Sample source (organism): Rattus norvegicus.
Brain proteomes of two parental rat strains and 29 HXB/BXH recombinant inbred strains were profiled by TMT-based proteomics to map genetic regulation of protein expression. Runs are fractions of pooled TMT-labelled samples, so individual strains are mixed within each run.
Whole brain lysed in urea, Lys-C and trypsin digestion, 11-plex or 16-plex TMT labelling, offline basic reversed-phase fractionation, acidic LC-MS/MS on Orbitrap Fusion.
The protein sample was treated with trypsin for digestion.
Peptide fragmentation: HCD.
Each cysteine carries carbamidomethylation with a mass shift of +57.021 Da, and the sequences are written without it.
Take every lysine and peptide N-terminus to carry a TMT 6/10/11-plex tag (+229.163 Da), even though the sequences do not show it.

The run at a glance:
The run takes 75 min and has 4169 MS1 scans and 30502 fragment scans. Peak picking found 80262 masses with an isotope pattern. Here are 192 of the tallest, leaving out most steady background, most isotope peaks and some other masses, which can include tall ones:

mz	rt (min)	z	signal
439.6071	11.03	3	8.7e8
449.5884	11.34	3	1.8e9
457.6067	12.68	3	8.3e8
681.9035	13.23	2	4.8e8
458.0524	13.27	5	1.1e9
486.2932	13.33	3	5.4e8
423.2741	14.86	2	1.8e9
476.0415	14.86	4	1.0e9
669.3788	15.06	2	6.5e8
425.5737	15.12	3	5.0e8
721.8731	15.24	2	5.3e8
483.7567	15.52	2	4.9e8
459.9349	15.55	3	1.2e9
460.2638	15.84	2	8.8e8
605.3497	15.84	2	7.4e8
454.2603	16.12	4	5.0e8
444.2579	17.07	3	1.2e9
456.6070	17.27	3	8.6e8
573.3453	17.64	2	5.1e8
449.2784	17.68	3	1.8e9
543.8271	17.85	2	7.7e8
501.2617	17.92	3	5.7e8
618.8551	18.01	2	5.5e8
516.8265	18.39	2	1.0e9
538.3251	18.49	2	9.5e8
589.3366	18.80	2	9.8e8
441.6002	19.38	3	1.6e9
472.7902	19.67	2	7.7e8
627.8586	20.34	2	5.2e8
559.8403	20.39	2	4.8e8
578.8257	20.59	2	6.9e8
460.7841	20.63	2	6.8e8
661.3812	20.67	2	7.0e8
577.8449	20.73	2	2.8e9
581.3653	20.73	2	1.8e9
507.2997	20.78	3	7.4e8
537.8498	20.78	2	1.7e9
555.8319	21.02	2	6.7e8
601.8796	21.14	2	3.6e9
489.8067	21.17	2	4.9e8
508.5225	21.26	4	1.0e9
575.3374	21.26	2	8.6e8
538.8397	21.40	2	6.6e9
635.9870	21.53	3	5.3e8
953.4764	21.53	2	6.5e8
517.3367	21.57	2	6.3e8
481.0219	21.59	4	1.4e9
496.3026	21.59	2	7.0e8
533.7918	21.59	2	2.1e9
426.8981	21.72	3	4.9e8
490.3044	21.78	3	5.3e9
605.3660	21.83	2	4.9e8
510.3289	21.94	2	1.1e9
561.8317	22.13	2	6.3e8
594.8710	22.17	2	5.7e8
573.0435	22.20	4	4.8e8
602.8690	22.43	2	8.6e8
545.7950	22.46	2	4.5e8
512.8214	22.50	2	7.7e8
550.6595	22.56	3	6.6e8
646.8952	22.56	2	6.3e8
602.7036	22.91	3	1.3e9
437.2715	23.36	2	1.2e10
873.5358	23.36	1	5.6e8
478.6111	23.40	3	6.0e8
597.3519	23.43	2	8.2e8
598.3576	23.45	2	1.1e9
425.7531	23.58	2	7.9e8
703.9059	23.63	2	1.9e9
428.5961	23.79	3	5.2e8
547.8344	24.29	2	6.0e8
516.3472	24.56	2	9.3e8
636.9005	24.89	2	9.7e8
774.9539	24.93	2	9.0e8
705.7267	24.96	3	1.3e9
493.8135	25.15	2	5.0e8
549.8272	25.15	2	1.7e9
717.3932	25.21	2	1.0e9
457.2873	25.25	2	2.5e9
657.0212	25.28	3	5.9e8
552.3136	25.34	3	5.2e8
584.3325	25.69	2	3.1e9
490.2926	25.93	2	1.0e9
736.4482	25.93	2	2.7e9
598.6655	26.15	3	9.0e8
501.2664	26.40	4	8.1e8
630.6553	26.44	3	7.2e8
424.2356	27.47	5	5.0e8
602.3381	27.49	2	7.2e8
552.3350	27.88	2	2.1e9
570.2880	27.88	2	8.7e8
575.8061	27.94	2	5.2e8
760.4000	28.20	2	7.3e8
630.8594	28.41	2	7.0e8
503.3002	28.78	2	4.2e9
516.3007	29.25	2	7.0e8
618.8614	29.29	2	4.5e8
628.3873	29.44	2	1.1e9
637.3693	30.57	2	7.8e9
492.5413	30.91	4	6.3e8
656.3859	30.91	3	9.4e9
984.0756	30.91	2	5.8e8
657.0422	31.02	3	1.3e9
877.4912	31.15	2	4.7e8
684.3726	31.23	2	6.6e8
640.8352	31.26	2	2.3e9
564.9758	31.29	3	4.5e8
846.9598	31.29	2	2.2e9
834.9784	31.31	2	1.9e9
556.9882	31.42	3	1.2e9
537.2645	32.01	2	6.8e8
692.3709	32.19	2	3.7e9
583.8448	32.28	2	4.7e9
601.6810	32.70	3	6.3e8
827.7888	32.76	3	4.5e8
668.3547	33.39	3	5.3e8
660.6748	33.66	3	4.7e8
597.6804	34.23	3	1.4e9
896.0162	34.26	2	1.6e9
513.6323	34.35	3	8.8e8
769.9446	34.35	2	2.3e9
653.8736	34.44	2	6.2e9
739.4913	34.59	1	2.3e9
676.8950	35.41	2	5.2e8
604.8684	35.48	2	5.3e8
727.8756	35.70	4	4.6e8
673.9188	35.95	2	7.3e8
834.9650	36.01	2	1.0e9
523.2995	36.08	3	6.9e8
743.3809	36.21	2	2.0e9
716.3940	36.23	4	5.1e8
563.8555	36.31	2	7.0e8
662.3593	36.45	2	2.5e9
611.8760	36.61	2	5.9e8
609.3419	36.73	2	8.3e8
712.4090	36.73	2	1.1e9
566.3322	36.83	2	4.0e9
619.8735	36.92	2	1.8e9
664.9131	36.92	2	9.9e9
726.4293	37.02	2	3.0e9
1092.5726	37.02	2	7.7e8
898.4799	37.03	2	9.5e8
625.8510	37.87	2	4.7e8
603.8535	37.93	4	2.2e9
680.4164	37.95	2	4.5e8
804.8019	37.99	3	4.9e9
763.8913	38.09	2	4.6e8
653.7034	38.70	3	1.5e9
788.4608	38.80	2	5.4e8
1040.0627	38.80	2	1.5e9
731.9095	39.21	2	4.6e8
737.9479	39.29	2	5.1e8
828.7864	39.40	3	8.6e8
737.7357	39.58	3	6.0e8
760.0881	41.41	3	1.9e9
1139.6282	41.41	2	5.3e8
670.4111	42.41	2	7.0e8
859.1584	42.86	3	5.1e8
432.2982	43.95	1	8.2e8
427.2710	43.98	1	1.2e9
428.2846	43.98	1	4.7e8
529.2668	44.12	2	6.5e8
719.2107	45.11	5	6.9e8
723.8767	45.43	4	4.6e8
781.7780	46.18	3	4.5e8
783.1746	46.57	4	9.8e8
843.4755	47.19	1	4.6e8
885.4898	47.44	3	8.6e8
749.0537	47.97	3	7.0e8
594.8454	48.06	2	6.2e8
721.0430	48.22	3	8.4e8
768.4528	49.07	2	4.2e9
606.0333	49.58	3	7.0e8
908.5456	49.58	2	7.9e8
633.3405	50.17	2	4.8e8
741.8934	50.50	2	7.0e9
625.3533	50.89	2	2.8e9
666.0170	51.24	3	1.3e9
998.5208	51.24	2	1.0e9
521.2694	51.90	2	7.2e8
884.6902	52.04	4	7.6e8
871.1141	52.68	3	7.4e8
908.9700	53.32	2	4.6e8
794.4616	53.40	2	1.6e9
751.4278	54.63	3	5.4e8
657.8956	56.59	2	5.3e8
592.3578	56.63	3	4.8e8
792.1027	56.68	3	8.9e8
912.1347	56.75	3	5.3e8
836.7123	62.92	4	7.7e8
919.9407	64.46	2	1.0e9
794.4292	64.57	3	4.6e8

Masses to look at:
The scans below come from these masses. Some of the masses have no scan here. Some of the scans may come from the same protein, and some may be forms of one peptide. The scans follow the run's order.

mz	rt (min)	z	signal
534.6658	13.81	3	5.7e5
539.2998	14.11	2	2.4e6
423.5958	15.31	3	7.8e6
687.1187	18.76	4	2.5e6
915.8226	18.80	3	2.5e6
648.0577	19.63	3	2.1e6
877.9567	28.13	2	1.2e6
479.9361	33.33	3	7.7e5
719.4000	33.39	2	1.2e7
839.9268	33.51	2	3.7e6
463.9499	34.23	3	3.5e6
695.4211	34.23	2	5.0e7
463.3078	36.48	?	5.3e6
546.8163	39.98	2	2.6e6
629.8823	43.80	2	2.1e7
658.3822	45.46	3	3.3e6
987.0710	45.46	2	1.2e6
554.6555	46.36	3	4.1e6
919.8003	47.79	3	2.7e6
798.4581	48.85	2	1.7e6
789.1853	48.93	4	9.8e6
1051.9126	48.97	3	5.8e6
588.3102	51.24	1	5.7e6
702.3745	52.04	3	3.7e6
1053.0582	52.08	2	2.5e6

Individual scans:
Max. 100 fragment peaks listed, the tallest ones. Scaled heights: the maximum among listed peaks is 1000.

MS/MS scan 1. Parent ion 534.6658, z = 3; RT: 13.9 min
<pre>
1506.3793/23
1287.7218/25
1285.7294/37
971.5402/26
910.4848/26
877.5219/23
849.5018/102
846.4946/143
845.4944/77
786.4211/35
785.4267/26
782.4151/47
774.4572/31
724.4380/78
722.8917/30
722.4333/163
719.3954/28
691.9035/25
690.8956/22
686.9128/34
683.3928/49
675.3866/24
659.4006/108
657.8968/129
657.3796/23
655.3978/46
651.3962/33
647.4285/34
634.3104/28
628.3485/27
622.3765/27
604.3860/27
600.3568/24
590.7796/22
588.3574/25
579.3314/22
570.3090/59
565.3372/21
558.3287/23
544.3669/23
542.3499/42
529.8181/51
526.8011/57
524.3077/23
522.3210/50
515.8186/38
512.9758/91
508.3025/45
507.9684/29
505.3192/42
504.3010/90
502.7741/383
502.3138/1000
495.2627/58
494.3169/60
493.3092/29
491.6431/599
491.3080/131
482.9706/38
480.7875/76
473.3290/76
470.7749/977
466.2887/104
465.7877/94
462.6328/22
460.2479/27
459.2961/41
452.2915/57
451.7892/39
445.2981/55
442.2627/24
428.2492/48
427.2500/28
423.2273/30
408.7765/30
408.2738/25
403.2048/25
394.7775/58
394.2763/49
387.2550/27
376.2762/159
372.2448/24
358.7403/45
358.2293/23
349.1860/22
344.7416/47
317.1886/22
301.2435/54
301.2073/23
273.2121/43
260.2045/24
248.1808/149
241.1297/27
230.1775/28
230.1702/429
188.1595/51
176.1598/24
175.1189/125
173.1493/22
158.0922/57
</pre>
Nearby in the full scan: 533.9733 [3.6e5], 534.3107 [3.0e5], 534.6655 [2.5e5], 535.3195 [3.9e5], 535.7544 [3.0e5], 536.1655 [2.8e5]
Suggested sequence: AAAKEEAPK - 90%
Annotated peaks: 376.2762 -> y1 | 473.3290 -> y2 | 544.3669 -> y3 | 651.3962 -> y8++ | 301.2073 -> b1 | 372.2448 -> b2 | 529.8181 -> b6++ | 565.3372 -> b7++ | 655.3978 -> y4-H2O | 785.4267 -> y5-NH3 | 273.2121 -> a1 | 230.1702 -> cleaved tag

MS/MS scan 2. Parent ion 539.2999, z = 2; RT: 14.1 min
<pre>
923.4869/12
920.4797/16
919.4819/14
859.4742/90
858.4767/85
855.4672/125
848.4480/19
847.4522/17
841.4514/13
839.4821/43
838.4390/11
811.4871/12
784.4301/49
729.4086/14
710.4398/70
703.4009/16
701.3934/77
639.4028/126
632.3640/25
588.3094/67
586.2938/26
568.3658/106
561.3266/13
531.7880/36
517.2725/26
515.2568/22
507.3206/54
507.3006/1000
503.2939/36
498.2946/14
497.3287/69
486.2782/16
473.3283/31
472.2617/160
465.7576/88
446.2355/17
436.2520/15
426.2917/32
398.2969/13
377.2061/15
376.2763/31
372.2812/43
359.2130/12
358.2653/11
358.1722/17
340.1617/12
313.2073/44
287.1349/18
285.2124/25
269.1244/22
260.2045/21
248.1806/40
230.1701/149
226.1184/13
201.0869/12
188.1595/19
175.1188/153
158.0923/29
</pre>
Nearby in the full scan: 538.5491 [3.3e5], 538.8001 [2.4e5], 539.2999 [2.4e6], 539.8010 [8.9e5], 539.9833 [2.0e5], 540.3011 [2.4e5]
Suggested sequence: M(+15.99)LAAAAER - 90%
Annotated peaks: 175.1188 -> y1 | 446.2355 -> y4 | 517.2725 -> y5 | 588.3094 -> y6 | 701.3934 -> y7 | 377.2061 -> b1 | 561.3266 -> b3 | 632.3640 -> b4 | 703.4009 -> b5 | 158.0923 -> y1-NH3 | 287.1349 -> y2-NH3 | 358.1722 -> y3-NH3 | 426.2917 -> b2-CH4SO | 497.3287 -> b3-CH4SO | 568.3658 -> b4-CH4SO | 639.4028 -> b5-CH4SO | 710.4398 -> b6-CH4SO | 839.4821 -> b7-CH4SO | 507.3006 -> precursor-CH4SO++ | 230.1701 -> cleaved tag

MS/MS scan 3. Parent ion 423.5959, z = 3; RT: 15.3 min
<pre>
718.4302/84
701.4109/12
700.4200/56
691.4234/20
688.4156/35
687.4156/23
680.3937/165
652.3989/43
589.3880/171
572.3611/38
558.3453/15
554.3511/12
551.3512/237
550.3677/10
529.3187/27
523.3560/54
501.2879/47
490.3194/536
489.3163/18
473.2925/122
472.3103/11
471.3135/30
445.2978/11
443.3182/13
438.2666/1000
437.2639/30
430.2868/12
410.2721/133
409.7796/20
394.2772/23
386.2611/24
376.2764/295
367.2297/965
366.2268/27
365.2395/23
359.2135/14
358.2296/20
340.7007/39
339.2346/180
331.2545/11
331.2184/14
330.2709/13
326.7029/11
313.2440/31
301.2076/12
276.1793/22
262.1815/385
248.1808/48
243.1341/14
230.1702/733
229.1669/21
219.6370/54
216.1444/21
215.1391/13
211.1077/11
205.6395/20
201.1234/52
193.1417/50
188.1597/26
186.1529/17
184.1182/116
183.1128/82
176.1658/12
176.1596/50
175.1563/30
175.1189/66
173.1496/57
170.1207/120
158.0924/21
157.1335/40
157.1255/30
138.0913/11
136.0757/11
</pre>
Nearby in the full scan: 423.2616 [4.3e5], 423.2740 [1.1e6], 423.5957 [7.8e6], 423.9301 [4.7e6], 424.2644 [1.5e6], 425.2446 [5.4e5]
Suggested sequence: HAIEVNK - 99%
Annotated peaks: 376.2764 -> y1 | 490.3194 -> y2 | 589.3880 -> y3 | 718.4302 -> y4 | 367.2297 -> b1 | 184.1182 -> b1++ | 438.2666 -> b2 | 219.6370 -> b2++ | 551.3512 -> b3 | 276.1793 -> b3++ | 680.3937 -> b4 | 340.7007 -> b4++ | 472.3103 -> y2-H2O | 473.2925 -> y2-NH3 | 572.3611 -> y3-NH3 | 700.4200 -> y4-H2O | 701.4109 -> y4-NH3 | 339.2346 -> a1 | 410.2721 -> a2 | 523.3560 -> a3 | 652.3989 -> a4 | 215.1391 -> int IE-CO | 243.1341 -> int IE | 230.1702 -> cleaved tag

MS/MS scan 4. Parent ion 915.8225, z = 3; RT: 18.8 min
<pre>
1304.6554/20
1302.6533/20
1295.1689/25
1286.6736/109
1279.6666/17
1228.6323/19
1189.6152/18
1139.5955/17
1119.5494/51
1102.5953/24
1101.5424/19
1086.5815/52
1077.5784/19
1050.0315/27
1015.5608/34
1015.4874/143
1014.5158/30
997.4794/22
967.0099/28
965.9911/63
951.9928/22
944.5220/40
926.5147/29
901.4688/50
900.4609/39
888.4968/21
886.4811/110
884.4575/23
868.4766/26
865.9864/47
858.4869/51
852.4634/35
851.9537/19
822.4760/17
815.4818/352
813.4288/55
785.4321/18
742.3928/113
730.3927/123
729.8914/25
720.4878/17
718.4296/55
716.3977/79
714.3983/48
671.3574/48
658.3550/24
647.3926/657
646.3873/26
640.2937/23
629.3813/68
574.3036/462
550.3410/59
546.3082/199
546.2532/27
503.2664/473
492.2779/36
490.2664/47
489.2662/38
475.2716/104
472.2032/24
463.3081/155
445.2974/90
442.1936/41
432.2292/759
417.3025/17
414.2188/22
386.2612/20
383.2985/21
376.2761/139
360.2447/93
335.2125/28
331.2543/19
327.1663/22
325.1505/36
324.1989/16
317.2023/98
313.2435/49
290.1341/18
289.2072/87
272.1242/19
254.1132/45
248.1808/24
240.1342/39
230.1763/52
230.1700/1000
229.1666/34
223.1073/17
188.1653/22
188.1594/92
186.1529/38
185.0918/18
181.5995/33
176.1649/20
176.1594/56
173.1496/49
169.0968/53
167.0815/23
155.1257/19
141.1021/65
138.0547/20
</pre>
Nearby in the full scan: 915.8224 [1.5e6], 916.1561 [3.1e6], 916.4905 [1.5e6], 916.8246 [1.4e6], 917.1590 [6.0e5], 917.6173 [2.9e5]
Suggested sequence: SDAAPAASDSKPSSAEPAPSSK - 99%
Annotated peaks: 376.2761 -> y1 | 463.3081 -> y2 | 550.3410 -> y3 | 647.3926 -> y4 | 324.1989 -> y4++ | 718.4296 -> y5 | 815.4818 -> y6 | 944.5220 -> y7 | 1015.5608 -> y8 | 1102.5953 -> y9 | 1189.6152 -> y10 | 1286.6736 -> y11 | 822.4760 -> y12++ | 865.9864 -> y13++ | 967.0099 -> y15++ | 1086.5815 -> y18++ | 317.2023 -> b1 | 432.2292 -> b2 | 503.2664 -> b3 | 574.3036 -> b4 | 671.3574 -> b5 | 742.3928 -> b6 | 813.4288 -> b7 | 900.4609 -> b8 | 1015.4874 -> b9 | 730.3927 -> b11++ | 901.4688 -> b15++ | 965.9911 -> b16++ | 1014.5158 -> b17++ | 1050.0315 -> b18++ | 445.2974 -> y2-H2O | 629.3813 -> y4-H2O | 926.5147 -> y7-H2O | 1077.5784 -> y18-H2O++ | 414.2188 -> b2-H2O | 997.4794 -> b9-H2O | 289.2072 -> a1 | 475.2716 -> a3 | 546.3082 -> a4 | 714.3983 -> a6 | 785.4321 -> a7 | 141.1021 -> int AP-CO | 167.0815 -> int PS-H2O | 169.0968 -> int AP | 185.0918 -> int PS | 240.1342 -> int AAP | 254.1132 -> int PSS-H2O | 272.1242 -> int PSS | 327.1663 -> int PAAS | 442.1936 -> int PAASD | 472.2032 -> int PSSAE | 230.1700 -> cleaved tag

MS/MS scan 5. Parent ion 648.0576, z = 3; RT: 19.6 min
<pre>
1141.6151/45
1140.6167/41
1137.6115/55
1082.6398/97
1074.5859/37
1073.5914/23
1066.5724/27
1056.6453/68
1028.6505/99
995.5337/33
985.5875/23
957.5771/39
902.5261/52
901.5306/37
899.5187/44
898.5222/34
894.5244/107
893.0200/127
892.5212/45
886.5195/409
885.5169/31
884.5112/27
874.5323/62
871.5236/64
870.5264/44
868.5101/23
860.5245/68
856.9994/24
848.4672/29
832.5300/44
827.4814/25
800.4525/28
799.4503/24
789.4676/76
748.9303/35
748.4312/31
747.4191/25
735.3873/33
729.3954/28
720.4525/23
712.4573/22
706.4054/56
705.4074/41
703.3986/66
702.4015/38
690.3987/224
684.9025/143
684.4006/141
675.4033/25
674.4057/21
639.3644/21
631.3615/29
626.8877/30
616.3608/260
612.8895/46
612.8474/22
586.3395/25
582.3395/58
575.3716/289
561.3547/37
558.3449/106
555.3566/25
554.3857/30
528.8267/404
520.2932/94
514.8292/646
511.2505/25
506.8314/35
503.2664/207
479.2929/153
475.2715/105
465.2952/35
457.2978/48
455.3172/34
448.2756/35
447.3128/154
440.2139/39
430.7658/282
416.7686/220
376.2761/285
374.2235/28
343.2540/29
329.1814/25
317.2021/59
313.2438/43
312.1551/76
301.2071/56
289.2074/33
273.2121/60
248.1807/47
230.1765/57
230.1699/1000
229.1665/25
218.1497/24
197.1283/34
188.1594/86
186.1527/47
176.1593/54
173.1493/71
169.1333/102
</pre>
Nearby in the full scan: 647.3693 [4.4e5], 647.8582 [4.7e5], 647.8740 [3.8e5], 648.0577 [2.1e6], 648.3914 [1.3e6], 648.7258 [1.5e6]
Suggested sequence: SGEKPVPVDQAK - 99%
Annotated peaks: 376.2761 -> y1 | 447.3128 -> y2 | 575.3716 -> y3 | 690.3987 -> y4 | 789.4676 -> y5 | 886.5195 -> y6 | 985.5875 -> y7 | 1082.6398 -> y8 | 720.4525 -> y9++ | 317.2021 -> b1 | 374.2235 -> b2 | 503.2664 -> b3 | 860.5245 -> b4 | 430.7658 -> b4++ | 957.5771 -> b5 | 479.2929 -> b5++ | 1056.6453 -> b6 | 528.8267 -> b6++ | 626.8877 -> b8++ | 684.4006 -> b9++ | 748.4312 -> b10++ | 558.3449 -> y3-NH3 | 868.5101 -> y6-H2O | 289.2074 -> a1 | 475.2715 -> a3 | 832.5300 -> a4 | 1028.6505 -> a6 | 312.1551 -> int PVD | 440.2139 -> int PVDQ | 511.2505 -> int PVDQA | 554.3857 -> int KPV | 230.1699 -> cleaved tag | 684.9025 -> b9++ M+1 | 748.9303 -> b10++ M+1
Looks chimeric with: AFTGEGQK/2 at m/z 648.37, with 448.2756 -> b2 | 561.3547 -> y3 | 735.3873 -> b5 | 747.4191 -> y5 | 848.4672 -> y6 | 995.5337 -> y7

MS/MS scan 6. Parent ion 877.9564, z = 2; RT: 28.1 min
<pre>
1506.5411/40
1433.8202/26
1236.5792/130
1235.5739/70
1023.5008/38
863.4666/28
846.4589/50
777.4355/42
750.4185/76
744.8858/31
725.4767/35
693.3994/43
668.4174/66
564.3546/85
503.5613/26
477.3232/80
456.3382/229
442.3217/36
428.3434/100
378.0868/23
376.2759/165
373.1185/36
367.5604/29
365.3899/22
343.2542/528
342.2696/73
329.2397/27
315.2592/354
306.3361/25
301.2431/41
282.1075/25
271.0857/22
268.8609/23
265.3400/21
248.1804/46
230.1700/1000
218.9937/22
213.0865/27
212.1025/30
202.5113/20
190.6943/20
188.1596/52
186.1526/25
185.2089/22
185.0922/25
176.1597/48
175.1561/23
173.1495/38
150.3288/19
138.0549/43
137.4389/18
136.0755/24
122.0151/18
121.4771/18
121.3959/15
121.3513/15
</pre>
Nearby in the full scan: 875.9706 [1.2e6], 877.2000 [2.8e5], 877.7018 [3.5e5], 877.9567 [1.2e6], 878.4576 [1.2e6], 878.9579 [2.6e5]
Suggested sequence: IIPDCSM(+15.99)ESTK - 85%
Annotated peaks: 376.2759 -> y1 | 477.3232 -> y2 | 564.3546 -> y3 | 693.3994 -> y4 | 343.2542 -> b1 | 456.3382 -> b2 | 668.4174 -> b4 | 863.4666 -> y6-CH4SO | 1023.5008 -> y7-CH4SO | 1235.5739 -> y9-CH4SO | 315.2592 -> a1 | 428.3434 -> a2 | 373.1185 -> int PDC | 230.1700 -> cleaved tag

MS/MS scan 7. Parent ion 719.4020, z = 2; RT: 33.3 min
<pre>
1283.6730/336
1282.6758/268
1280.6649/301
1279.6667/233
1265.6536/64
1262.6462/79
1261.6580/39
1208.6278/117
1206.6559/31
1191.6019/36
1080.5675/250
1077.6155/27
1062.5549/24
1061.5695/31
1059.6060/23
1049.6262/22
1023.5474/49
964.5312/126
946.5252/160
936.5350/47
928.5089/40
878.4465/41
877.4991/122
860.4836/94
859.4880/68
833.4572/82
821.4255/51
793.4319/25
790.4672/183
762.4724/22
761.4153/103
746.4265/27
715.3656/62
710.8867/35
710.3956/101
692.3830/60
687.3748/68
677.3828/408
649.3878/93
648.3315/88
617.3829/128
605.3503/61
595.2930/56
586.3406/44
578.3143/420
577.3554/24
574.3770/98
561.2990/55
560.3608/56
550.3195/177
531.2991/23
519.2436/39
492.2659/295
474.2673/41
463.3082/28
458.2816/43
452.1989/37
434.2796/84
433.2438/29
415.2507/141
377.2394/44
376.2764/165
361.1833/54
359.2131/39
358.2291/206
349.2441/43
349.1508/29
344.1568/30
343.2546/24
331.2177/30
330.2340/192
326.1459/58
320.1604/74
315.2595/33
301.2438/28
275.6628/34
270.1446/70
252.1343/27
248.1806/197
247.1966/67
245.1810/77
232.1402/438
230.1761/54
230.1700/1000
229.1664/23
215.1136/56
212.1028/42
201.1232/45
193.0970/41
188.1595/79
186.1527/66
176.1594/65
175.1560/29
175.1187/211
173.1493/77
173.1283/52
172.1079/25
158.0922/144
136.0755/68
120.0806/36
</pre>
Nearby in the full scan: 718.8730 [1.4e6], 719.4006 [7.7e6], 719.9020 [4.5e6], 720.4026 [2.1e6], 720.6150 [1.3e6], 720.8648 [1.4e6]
Suggested sequence: QGYVLSSIEGR - 99%
Annotated peaks: 175.1187 -> y1 | 232.1402 -> y2 | 361.1833 -> y3 | 474.2673 -> y4 | 561.2990 -> y5 | 648.3315 -> y6 | 761.4153 -> y7 | 860.4836 -> y8 | 1023.5474 -> y9 | 1080.5675 -> y10 | 358.2291 -> b1 | 415.2507 -> b2 | 578.3143 -> b3 | 677.3828 -> b4 | 790.4672 -> b5 | 877.4991 -> b6 | 964.5312 -> b7 | 1077.6155 -> b8 | 1206.6559 -> b9 | 158.0922 -> y1-NH3 | 215.1136 -> y2-NH3 | 344.1568 -> y3-NH3 | 1062.5549 -> y10-H2O | 859.4880 -> b6-H2O | 946.5252 -> b7-H2O | 1059.6060 -> b8-H2O | 330.2340 -> a1 | 550.3195 -> a3 | 649.3878 -> a4 | 762.4724 -> a5 | 936.5350 -> a7 | 1049.6262 -> a8 | 710.3956 -> precursor-H2O++ | 710.8867 -> precursor-NH3++ | 173.1283 -> int LS-CO | 201.1232 -> int LS | 320.1604 -> int GYV | 433.2438 -> int GYVL | 136.0755 -> immonium Y | 230.1700 -> cleaved tag

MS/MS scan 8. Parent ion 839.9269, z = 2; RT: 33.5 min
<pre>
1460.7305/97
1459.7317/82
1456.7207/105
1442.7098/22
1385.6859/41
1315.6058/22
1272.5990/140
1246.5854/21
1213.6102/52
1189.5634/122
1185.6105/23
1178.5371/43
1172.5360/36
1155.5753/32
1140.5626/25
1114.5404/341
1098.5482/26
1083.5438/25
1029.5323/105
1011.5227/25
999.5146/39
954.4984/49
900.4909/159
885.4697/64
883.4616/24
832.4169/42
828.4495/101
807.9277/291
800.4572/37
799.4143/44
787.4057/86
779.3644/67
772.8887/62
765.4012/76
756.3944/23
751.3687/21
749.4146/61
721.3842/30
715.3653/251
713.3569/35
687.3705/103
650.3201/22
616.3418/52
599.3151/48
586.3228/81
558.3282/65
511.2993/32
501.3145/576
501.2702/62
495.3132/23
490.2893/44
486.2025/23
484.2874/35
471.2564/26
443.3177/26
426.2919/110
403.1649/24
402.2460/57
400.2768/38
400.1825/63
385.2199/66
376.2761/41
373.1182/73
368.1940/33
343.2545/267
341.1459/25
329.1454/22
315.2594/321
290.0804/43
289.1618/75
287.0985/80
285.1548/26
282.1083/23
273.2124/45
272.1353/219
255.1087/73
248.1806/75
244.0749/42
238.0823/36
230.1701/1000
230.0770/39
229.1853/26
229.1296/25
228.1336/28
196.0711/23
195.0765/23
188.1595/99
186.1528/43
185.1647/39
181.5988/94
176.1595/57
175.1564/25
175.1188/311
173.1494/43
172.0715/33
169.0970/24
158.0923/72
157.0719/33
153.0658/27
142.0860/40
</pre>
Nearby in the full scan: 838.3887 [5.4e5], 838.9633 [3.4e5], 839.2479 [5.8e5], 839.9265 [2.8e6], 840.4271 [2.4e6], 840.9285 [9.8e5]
Suggested sequence: LM(+15.99)CELGNDVINR - 99%
Annotated peaks: 175.1188 -> y1 | 289.1618 -> y2 | 402.2460 -> y3 | 501.3145 -> y4 | 616.3418 -> y5 | 787.4057 -> y7 | 900.4909 -> y8 | 1029.5323 -> y9 | 1189.5634 -> y10 | 343.2545 -> b1 | 490.2893 -> b2 | 650.3201 -> b3 | 779.3644 -> b4 | 1178.5371 -> b8 | 158.0923 -> y1-NH3 | 272.1353 -> y2-NH3 | 385.2199 -> y3-NH3 | 484.2874 -> y4-NH3 | 599.3151 -> y5-NH3 | 713.3569 -> y6-NH3 | 883.4616 -> y8-NH3 | 1011.5227 -> y9-H2O | 1172.5360 -> y10-NH3 | 1272.5990 -> y11-CH4SO | 426.2919 -> b2-CH4SO | 586.3228 -> b3-CH4SO | 715.3653 -> b4-CH4SO | 828.4495 -> b5-CH4SO | 885.4697 -> b6-CH4SO | 999.5146 -> b7-CH4SO | 1114.5404 -> b8-CH4SO | 1213.6102 -> b9-CH4SO | 315.2594 -> a1 | 751.3687 -> a4 | 807.9277 -> precursor-CH4SO++ | 285.1548 -> int LGN | 287.0985 -> int GND | 329.1454 -> int NDV | 400.1825 -> int LGND | 403.1649 -> int CEL | 230.1701 -> cleaved tag

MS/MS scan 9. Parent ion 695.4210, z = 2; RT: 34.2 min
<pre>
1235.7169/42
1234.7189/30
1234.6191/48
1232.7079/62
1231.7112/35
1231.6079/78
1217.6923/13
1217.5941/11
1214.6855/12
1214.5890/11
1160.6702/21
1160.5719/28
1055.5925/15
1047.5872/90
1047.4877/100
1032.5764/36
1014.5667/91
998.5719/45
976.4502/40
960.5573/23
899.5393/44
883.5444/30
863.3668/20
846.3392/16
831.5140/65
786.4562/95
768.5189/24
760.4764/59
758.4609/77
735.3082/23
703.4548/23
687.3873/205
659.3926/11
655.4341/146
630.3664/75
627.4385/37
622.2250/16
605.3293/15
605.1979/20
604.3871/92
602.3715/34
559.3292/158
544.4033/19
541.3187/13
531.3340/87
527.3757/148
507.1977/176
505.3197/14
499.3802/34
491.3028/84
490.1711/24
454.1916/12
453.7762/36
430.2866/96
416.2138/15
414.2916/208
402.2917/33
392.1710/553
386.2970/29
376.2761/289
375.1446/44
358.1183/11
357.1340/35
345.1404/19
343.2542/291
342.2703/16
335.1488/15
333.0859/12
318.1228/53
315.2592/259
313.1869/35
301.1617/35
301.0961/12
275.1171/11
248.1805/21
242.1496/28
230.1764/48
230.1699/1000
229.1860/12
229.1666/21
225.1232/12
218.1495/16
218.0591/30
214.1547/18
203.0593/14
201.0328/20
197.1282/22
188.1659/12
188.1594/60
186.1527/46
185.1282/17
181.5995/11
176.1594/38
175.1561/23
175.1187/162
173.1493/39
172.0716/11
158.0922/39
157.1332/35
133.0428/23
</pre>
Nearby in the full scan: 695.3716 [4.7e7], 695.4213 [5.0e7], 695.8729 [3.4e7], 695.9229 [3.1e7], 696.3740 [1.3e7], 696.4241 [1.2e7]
Suggested sequence: LSEAGVLDK - 99%
Annotated peaks: 376.2761 -> y1 | 491.3028 -> y2 | 604.3871 -> y3 | 703.4548 -> y4 | 760.4764 -> y5 | 831.5140 -> y6 | 960.5573 -> y7 | 1047.5872 -> y8 | 343.2542 -> b1 | 430.2866 -> b2 | 559.3292 -> b3 | 630.3664 -> b4 | 687.3873 -> b5 | 786.4562 -> b6 | 899.5393 -> b7 | 1014.5667 -> b8 | 541.3187 -> b3-H2O | 315.2592 -> a1 | 402.2917 -> a2 | 531.3340 -> a3 | 602.3715 -> a4 | 659.3926 -> a5 | 758.4609 -> a6 | 345.1404 -> int SEAG | 230.1699 -> cleaved tag
Looks chimeric with: IALQLDDGCR/2 at m/z 695.37, with 175.1187 -> y1 | 335.1488 -> y2 | 392.1710 -> y3 | 414.2916 -> b2 | 507.1977 -> y4 | 527.3757 -> b3 | 622.2250 -> y5 | 655.4341 -> b4 | 735.3082 -> y6 | 768.5189 -> b5 | 863.3668 -> y7 | 883.5444 -> b6 | 976.4502 -> y8 | 998.5719 -> b7 | 1047.4877 -> y9 | 1055.5925 -> b8

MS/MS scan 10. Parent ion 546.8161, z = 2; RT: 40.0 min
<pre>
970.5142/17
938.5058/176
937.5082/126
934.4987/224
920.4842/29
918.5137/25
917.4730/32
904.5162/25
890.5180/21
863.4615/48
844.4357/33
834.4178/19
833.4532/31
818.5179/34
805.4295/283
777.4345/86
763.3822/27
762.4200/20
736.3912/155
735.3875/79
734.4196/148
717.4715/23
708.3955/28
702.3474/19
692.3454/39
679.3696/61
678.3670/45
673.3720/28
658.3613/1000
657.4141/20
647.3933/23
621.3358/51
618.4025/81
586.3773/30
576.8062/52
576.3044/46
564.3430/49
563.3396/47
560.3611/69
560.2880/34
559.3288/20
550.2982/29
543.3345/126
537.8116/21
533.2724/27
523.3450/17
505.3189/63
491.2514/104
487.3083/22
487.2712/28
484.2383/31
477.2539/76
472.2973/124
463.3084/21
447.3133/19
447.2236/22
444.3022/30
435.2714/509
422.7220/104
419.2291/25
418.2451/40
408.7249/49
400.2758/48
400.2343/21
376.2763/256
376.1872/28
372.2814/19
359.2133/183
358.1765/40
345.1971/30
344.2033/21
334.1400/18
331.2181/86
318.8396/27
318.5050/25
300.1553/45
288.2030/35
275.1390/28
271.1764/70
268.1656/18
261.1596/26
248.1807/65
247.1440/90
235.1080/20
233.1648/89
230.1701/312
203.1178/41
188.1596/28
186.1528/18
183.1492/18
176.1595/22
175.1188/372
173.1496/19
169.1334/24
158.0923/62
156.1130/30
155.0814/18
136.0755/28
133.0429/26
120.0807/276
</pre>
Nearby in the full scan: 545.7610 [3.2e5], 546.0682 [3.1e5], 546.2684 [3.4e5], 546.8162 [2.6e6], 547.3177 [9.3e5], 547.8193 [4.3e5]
Suggested sequence: ELADFIR - 99%
Annotated peaks: 175.1188 -> y1 | 288.2030 -> y2 | 435.2714 -> y3 | 550.2982 -> y4 | 621.3358 -> y5 | 734.4196 -> y6 | 359.2133 -> b1 | 472.2973 -> b2 | 543.3345 -> b3 | 658.3613 -> b4 | 805.4295 -> b5 | 918.5137 -> b6 | 158.0923 -> y1-NH3 | 271.1764 -> y2-NH3 | 418.2451 -> y3-NH3 | 533.2724 -> y4-NH3 | 331.2181 -> a1 | 444.3022 -> a2 | 777.4345 -> a5 | 890.5180 -> a6 | 537.8116 -> precursor-H2O++ | 233.1648 -> int FI-CO | 261.1596 -> int FI | 300.1553 -> int LAD | 334.1400 -> int ADF | 376.1872 -> int DFI | 447.2236 -> int LADF | 120.0807 -> immonium F | 230.1701 -> cleaved tag

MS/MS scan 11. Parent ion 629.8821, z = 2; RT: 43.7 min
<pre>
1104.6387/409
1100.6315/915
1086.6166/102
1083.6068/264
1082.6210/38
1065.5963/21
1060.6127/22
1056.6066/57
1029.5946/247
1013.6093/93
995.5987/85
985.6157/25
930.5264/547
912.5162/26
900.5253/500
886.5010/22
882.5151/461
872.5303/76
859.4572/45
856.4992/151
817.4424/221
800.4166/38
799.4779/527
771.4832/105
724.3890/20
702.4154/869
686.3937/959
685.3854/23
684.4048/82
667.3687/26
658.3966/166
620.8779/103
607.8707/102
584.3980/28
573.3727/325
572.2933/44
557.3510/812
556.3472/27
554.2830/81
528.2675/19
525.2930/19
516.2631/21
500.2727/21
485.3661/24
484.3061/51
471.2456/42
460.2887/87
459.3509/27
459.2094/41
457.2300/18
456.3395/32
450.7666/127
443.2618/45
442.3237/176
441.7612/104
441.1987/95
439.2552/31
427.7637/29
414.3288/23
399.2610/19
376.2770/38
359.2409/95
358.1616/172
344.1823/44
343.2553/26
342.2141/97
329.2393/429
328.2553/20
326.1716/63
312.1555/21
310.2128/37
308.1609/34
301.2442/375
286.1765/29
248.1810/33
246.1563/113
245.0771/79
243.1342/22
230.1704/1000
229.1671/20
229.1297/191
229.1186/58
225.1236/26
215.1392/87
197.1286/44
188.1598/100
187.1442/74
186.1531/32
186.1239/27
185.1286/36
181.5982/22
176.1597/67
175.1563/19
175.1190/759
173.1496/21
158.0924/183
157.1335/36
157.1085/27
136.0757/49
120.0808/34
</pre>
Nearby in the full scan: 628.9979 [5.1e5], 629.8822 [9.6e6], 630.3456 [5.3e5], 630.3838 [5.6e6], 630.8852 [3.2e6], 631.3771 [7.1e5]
Suggested sequence: VLDELTLAR - 99%
Annotated peaks: 175.1190 -> y1 | 246.1563 -> y2 | 359.2409 -> y3 | 460.2887 -> y4 | 573.3727 -> y5 | 702.4154 -> y6 | 817.4424 -> y7 | 930.5264 -> y8 | 329.2393 -> b1 | 442.3237 -> b2 | 557.3510 -> b3 | 686.3937 -> b4 | 799.4779 -> b5 | 900.5253 -> b6 | 1013.6093 -> b7 | 157.1085 -> y1-H2O | 158.0924 -> y1-NH3 | 229.1297 -> y2-NH3 | 342.2141 -> y3-NH3 | 443.2618 -> y4-NH3 | 556.3472 -> y5-NH3 | 684.4048 -> y6-H2O | 685.3854 -> y6-NH3 | 800.4166 -> y7-NH3 | 912.5162 -> y8-H2O | 882.5151 -> b6-H2O | 995.5987 -> b7-H2O | 301.2442 -> a1 | 414.3288 -> a2 | 658.3966 -> a4 | 771.4832 -> a5 | 872.5303 -> a6 | 985.6157 -> a7 | 620.8779 -> precursor-H2O++ | 157.1335 -> int LA-CO | 185.1286 -> int LA | 187.1442 -> int LT-CO | 197.1286 -> int LT-H2O | 215.1392 -> int LT | 225.1236 -> int EL-H2O | 229.1186 -> int LD | 243.1342 -> int EL | 245.0771 -> int DE | 286.1765 -> int TLA | 326.1716 -> int ELT-H2O | 344.1823 -> int ELT | 358.1616 -> int LDE | 399.2610 -> int LTLA | 459.2094 -> int DELT | 471.2456 -> int LDEL | 230.1704 -> cleaved tag

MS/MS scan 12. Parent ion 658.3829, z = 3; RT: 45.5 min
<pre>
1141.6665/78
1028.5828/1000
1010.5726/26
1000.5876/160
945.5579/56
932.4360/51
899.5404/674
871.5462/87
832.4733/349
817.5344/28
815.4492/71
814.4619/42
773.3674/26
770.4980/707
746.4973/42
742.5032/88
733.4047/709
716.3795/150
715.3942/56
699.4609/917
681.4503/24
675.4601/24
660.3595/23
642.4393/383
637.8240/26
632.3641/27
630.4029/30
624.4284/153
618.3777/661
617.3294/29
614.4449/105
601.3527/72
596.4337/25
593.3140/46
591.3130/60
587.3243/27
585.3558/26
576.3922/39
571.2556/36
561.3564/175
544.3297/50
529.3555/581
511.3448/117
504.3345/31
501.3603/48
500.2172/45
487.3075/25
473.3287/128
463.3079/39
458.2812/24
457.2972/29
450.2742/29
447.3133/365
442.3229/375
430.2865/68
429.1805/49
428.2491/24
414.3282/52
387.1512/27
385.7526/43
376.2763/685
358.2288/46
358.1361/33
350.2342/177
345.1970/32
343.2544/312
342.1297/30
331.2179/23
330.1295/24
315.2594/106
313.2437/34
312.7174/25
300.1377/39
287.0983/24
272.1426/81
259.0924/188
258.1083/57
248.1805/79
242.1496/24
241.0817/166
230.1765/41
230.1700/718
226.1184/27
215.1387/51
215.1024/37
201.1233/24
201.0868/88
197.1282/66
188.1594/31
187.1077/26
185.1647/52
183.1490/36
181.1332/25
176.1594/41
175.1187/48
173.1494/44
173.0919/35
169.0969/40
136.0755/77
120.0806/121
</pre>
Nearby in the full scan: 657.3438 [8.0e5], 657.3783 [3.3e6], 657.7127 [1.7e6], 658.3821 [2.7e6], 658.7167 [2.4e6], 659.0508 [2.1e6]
Suggested sequence: LVSIGAEEIVDGNAK - 99%
Annotated peaks: 376.2763 -> y1 | 447.3133 -> y2 | 561.3564 -> y3 | 618.3777 -> y4 | 733.4047 -> y5 | 832.4733 -> y6 | 945.5579 -> y7 | 343.2544 -> b1 | 442.3229 -> b2 | 529.3555 -> b3 | 642.4393 -> b4 | 699.4609 -> b5 | 770.4980 -> b6 | 899.5404 -> b7 | 1028.5828 -> b8 | 1141.6665 -> b9 | 430.2865 -> y2-NH3 | 544.3297 -> y3-NH3 | 601.3527 -> y4-NH3 | 715.3942 -> y5-H2O | 716.3795 -> y5-NH3 | 814.4619 -> y6-H2O | 815.4492 -> y6-NH3 | 593.3140 -> y9-H2O++ | 511.3448 -> b3-H2O | 624.4284 -> b4-H2O | 681.4503 -> b5-H2O | 1010.5726 -> b8-H2O | 315.2594 -> a1 | 414.3282 -> a2 | 501.3603 -> a3 | 614.4449 -> a4 | 742.5032 -> a6 | 871.5462 -> a7 | 1000.5876 -> a8 | 169.0969 -> int VS-H2O | 173.0919 -> int AE-CO | 187.1077 -> int VS | 201.0868 -> int AE | 201.1233 -> int SI | 215.1024 -> int VD | 241.0817 -> int EE-H2O | 242.1496 -> int IGA | 258.1083 -> int GAE | 259.0924 -> int EE | 287.0983 -> int DGN | 330.1295 -> int AEE | 358.1361 -> int DGNA | 387.1512 -> int GAEE | 230.1700 -> cleaved tag

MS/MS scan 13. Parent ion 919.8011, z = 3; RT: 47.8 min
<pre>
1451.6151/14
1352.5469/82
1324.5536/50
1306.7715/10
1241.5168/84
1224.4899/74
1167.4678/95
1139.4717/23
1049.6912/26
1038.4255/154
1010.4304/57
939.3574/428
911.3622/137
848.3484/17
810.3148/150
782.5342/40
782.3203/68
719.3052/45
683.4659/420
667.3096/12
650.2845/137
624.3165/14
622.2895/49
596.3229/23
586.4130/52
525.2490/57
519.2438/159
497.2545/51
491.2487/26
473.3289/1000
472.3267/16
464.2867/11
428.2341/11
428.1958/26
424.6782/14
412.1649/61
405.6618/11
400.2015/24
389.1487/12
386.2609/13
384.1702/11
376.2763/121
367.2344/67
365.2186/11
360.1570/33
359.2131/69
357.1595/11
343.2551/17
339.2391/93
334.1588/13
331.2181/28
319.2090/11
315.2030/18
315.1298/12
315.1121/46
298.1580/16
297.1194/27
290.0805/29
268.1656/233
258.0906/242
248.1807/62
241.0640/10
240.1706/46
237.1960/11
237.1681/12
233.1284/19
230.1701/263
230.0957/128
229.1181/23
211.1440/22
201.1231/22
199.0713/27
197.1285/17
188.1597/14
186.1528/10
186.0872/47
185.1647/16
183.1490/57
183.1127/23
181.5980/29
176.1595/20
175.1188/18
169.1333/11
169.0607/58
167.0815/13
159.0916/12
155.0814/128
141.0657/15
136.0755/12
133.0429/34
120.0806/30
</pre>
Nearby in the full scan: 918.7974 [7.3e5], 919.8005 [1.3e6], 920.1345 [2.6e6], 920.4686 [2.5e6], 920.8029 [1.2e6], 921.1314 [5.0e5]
Suggested sequence: ECMCEVEGQVPCPGLVPLPK - 99%
Annotated peaks: 376.2763 -> y1 | 473.3289 -> y2 | 237.1681 -> y2++ | 586.4130 -> y3 | 683.4659 -> y4 | 782.5342 -> y5 | 1049.6912 -> y8 | 1306.7715 -> y10 | 359.2131 -> b1 | 519.2438 -> b2 | 650.2845 -> b3 | 810.3148 -> b4 | 939.3574 -> b5 | 1038.4255 -> b6 | 1167.4678 -> b7 | 1224.4899 -> b8 | 1352.5469 -> b9 | 1451.6151 -> b10 | 331.2181 -> a1 | 491.2487 -> a2 | 622.2895 -> a3 | 782.3203 -> a4 | 911.3622 -> a5 | 1010.4304 -> a6 | 1139.4717 -> a7 | 1324.5536 -> a9 | 155.0814 -> int PG | 169.1333 -> int VP-CO | 183.1490 -> int PL-CO | 186.0872 -> int GQ | 197.1285 -> int VP | 201.1231 -> int EV-CO | 211.1440 -> int PL | 229.1181 -> int EV | 230.0957 -> int PC-CO | 258.0906 -> int PC | 268.1656 -> int PGL | 290.0805 -> int CE | 297.1194 -> int EGQ-H2O | 315.1121 -> int CPG | 315.1298 -> int EGQ | 357.1595 -> int VPC | 367.2344 -> int PGLV | 389.1487 -> int CEV | 412.1649 -> int PCPG | 428.1958 -> int CPGL | 464.2867 -> int PGLVP | 525.2490 -> int PCPGL | 624.3165 -> int PCPGLV | 133.0429 -> immonium C(cam) | 230.1701 -> cleaved tag

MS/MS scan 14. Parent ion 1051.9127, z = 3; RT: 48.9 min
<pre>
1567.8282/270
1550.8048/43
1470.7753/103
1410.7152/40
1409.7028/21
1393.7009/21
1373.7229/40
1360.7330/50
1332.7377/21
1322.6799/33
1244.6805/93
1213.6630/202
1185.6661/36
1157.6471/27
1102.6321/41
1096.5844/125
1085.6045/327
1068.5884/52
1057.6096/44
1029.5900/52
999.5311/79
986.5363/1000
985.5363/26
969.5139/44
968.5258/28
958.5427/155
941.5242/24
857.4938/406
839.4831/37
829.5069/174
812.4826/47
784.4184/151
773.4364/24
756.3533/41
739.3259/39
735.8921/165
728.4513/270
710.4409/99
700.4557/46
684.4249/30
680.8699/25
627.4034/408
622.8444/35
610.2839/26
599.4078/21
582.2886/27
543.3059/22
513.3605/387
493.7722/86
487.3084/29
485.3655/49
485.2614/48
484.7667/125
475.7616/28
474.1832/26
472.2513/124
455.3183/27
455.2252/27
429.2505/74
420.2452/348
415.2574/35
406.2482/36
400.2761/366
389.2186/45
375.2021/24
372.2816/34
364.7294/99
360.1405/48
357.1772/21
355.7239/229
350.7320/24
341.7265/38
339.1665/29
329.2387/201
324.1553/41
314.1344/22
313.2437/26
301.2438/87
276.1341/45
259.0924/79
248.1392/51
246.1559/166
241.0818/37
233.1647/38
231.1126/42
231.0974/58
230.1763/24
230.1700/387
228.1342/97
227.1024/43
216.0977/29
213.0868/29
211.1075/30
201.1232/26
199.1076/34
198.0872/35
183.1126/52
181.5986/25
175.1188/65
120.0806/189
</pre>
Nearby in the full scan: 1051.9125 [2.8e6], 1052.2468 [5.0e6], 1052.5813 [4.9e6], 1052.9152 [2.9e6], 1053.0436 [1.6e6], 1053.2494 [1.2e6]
Suggested sequence: VAINTEEVQFLIPPESQAEKPEAR - 99%
Annotated peaks: 175.1188 -> y1 | 246.1559 -> y2 | 375.2021 -> y3 | 472.2513 -> y4 | 829.5069 -> y5 | 415.2574 -> y5++ | 1029.5900 -> y7 | 1157.6471 -> y8 | 1244.6805 -> y9 | 622.8444 -> y9++ | 1373.7229 -> y10 | 1470.7753 -> y11 | 735.8921 -> y11++ | 1567.8282 -> y12 | 784.4184 -> y12++ | 329.2387 -> b1 | 400.2761 -> b2 | 513.3605 -> b3 | 627.4034 -> b4 | 728.4513 -> b5 | 857.4938 -> b6 | 986.5363 -> b7 | 1085.6045 -> b8 | 1213.6630 -> b9 | 1360.7330 -> b10 | 455.2252 -> y4-NH3 | 812.4826 -> y5-NH3 | 941.5242 -> y6-NH3 | 1550.8048 -> y12-NH3 | 710.4409 -> b5-H2O | 839.4831 -> b6-H2O | 968.5258 -> b7-H2O | 969.5139 -> b7-NH3 | 1332.7377 -> b20-H2O++ | 301.2438 -> a1 | 372.2816 -> a2 | 485.3655 -> a3 | 599.4078 -> a4 | 700.4557 -> a5 | 958.5427 -> a7 | 1057.6096 -> a8 | 1185.6661 -> a9 | 198.0872 -> int NT-H2O | 199.1076 -> int PE-CO | 213.0868 -> int TE-H2O | 216.0977 -> int NT | 227.1024 -> int PE | 228.1342 -> int IN | 231.0974 -> int TE | 241.0818 -> int EE-H2O | 248.1392 -> int QF-CO | 259.0924 -> int EE | 276.1341 -> int QF | 314.1344 -> int PES | 324.1553 -> int PPE | 339.1665 -> int EVQ-H2O | 357.1772 -> int EVQ | 360.1405 -> int TEE | 389.2186 -> int QFL | 455.3183 -> int KP | 474.1832 -> int NTEE | 487.3084 -> int EK | 610.2839 -> int PPESQA | 120.0806 -> immonium F | 230.1700 -> cleaved tag

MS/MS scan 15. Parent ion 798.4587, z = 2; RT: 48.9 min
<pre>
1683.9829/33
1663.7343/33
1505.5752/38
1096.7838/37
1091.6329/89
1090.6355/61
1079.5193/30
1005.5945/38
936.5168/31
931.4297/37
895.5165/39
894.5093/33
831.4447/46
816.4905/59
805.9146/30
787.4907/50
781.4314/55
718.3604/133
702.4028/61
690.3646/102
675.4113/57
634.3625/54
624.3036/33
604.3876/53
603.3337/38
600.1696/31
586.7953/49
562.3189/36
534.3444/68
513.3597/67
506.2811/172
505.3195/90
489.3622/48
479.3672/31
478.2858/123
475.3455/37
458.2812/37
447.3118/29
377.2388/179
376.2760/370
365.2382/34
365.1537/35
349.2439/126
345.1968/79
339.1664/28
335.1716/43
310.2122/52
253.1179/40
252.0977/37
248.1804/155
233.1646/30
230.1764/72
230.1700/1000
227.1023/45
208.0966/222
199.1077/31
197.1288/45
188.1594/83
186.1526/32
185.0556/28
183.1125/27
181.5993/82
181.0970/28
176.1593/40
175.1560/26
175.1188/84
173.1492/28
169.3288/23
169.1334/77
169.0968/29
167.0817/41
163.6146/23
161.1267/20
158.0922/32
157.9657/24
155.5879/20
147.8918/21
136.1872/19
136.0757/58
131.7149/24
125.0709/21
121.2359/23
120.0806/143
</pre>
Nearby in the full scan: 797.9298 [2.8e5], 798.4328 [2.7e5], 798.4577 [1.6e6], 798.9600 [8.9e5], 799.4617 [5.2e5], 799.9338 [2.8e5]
Suggested sequence: FEPVLFEEK - 99%
Annotated peaks: 376.2760 -> y1 | 505.3195 -> y2 | 634.3625 -> y3 | 781.4314 -> y4 | 894.5093 -> y5 | 1090.6355 -> y7 | 377.2388 -> b1 | 506.2811 -> b2 | 603.3337 -> b3 | 702.4028 -> b4 | 349.2439 -> a1 | 478.2858 -> a2 | 310.2122 -> int PVL | 120.0806 -> immonium F | 230.1700 -> cleaved tag

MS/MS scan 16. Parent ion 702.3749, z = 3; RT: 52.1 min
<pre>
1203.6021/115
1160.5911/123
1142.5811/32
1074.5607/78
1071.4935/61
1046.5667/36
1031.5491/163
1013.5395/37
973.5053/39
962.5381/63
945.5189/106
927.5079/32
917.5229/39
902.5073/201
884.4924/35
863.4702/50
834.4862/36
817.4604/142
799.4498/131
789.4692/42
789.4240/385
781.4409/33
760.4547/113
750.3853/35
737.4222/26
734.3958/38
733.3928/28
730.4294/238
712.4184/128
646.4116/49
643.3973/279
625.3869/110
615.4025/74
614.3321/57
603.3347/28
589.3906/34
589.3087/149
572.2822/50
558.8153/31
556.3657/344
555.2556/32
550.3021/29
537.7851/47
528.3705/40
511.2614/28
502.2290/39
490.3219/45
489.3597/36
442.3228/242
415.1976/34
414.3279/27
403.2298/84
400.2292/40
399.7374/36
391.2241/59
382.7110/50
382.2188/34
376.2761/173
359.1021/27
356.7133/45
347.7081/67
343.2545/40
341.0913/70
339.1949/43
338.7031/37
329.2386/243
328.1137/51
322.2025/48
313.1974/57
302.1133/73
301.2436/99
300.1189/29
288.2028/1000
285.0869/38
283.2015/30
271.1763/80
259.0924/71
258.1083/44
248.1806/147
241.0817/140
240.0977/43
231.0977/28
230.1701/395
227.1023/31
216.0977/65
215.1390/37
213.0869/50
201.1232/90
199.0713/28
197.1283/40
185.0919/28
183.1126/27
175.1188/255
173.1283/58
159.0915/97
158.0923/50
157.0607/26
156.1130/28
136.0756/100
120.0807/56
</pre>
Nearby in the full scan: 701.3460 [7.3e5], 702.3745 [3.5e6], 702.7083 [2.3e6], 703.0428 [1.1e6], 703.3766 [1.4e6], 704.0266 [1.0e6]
Suggested sequence: VLNSSSQEEISIWDIR - 99%
Annotated peaks: 175.1188 -> y1 | 288.2028 -> y2 | 403.2298 -> y3 | 589.3087 -> y4 | 789.4240 -> y6 | 902.5073 -> y7 | 1031.5491 -> y8 | 1160.5911 -> y9 | 329.2386 -> b1 | 442.3228 -> b2 | 556.3657 -> b3 | 643.3973 -> b4 | 730.4294 -> b5 | 817.4604 -> b6 | 945.5189 -> b7 | 1074.5607 -> b8 | 1203.6021 -> b9 | 158.0923 -> y1-NH3 | 271.1763 -> y2-NH3 | 572.2822 -> y4-NH3 | 884.4924 -> y7-H2O | 1013.5395 -> y8-H2O | 1142.5811 -> y9-H2O | 625.3869 -> b4-H2O | 712.4184 -> b5-H2O | 799.4498 -> b6-H2O | 927.5079 -> b7-H2O | 301.2436 -> a1 | 414.3279 -> a2 | 528.3705 -> a3 | 615.4025 -> a4 | 789.4692 -> a6 | 917.5229 -> a7 | 1046.5667 -> a8 | 173.1283 -> int IS-CO | 183.1126 -> int IS-H2O | 201.1232 -> int IS | 216.0977 -> int SQ | 231.0977 -> int EE-CO | 240.0977 -> int QE-H2O | 241.0817 -> int EE-H2O | 258.1083 -> int QE | 259.0924 -> int EE | 302.1133 -> int WD | 415.1976 -> int IWD | 502.2290 -> int SIWD | 159.0915 -> immonium W | 230.1701 -> cleaved tag

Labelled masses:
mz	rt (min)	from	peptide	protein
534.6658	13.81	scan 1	AAAKEEAPK	Basp1
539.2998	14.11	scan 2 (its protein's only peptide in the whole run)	M(+15.99)LAAAAER	Amfr (rests on one peptide)
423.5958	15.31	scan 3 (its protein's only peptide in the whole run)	HAIEVNK	Cdc23 (rests on one peptide)
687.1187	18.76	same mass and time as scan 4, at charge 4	SDAAPAASDSKPSSAEPAPSSK	a variant or close relative of Basp1
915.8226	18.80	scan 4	SDAAPAASDSKPSSAEPAPSSK	a variant or close relative of Basp1
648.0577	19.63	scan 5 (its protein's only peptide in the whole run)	SGEKPVPVDQAK	Med6 (rests on one peptide)
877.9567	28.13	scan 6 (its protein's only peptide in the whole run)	IIPDCSM(+15.99)ESTK	Usf1 (rests on one peptide)
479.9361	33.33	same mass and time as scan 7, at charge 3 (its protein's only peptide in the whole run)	QGYVLSSIEGR	Bub3 (rests on one peptide)
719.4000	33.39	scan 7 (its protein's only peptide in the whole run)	QGYVLSSIEGR	Bub3 (rests on one peptide)
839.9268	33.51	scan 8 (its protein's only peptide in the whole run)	LM(+15.99)CELGNDVINR	Acap2 (rests on one peptide)
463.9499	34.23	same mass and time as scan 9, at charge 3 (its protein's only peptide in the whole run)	LSEAGVLDK	a variant or close relative of Gria4 (rests on one peptide)
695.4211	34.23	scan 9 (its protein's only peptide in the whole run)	LSEAGVLDK	a variant or close relative of Gria4 (rests on one peptide)
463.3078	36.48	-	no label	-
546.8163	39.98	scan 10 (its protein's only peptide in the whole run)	ELADFIR	Fcho1 (rests on one peptide)
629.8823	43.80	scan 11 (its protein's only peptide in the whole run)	VLDELTLAR	Krt14 (or a close relative), a contaminant (rests on one peptide)
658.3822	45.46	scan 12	LVSIGAEEIVDGNAK	Actn4
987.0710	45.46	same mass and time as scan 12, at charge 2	LVSIGAEEIVDGNAK	Actn4
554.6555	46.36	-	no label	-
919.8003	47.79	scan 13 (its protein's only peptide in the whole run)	ECMCEVEGQVPCPGLVPLPK	Mrps25 (rests on one peptide)
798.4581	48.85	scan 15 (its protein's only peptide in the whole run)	FEPVLFEEK	Kcnj12 (rests on one peptide)
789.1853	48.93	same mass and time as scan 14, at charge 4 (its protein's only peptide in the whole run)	VAINTEEVQFLIPPESQAEKPEAR	Ccdc32 (rests on one peptide)
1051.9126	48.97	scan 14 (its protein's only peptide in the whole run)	VAINTEEVQFLIPPESQAEKPEAR	Ccdc32 (rests on one peptide)
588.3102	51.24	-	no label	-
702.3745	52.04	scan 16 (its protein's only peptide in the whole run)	VLNSSSQEEISIWDIR	Trappc14 (rests on one peptide)
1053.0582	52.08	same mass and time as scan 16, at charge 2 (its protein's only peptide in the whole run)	VLNSSSQEEISIWDIR	Trappc14 (rests on one peptide)

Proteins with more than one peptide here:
- Scans 1 and 4: 2 peptides of Brain acid soluble protein 1 (Basp1, Q05175) or of its close relatives.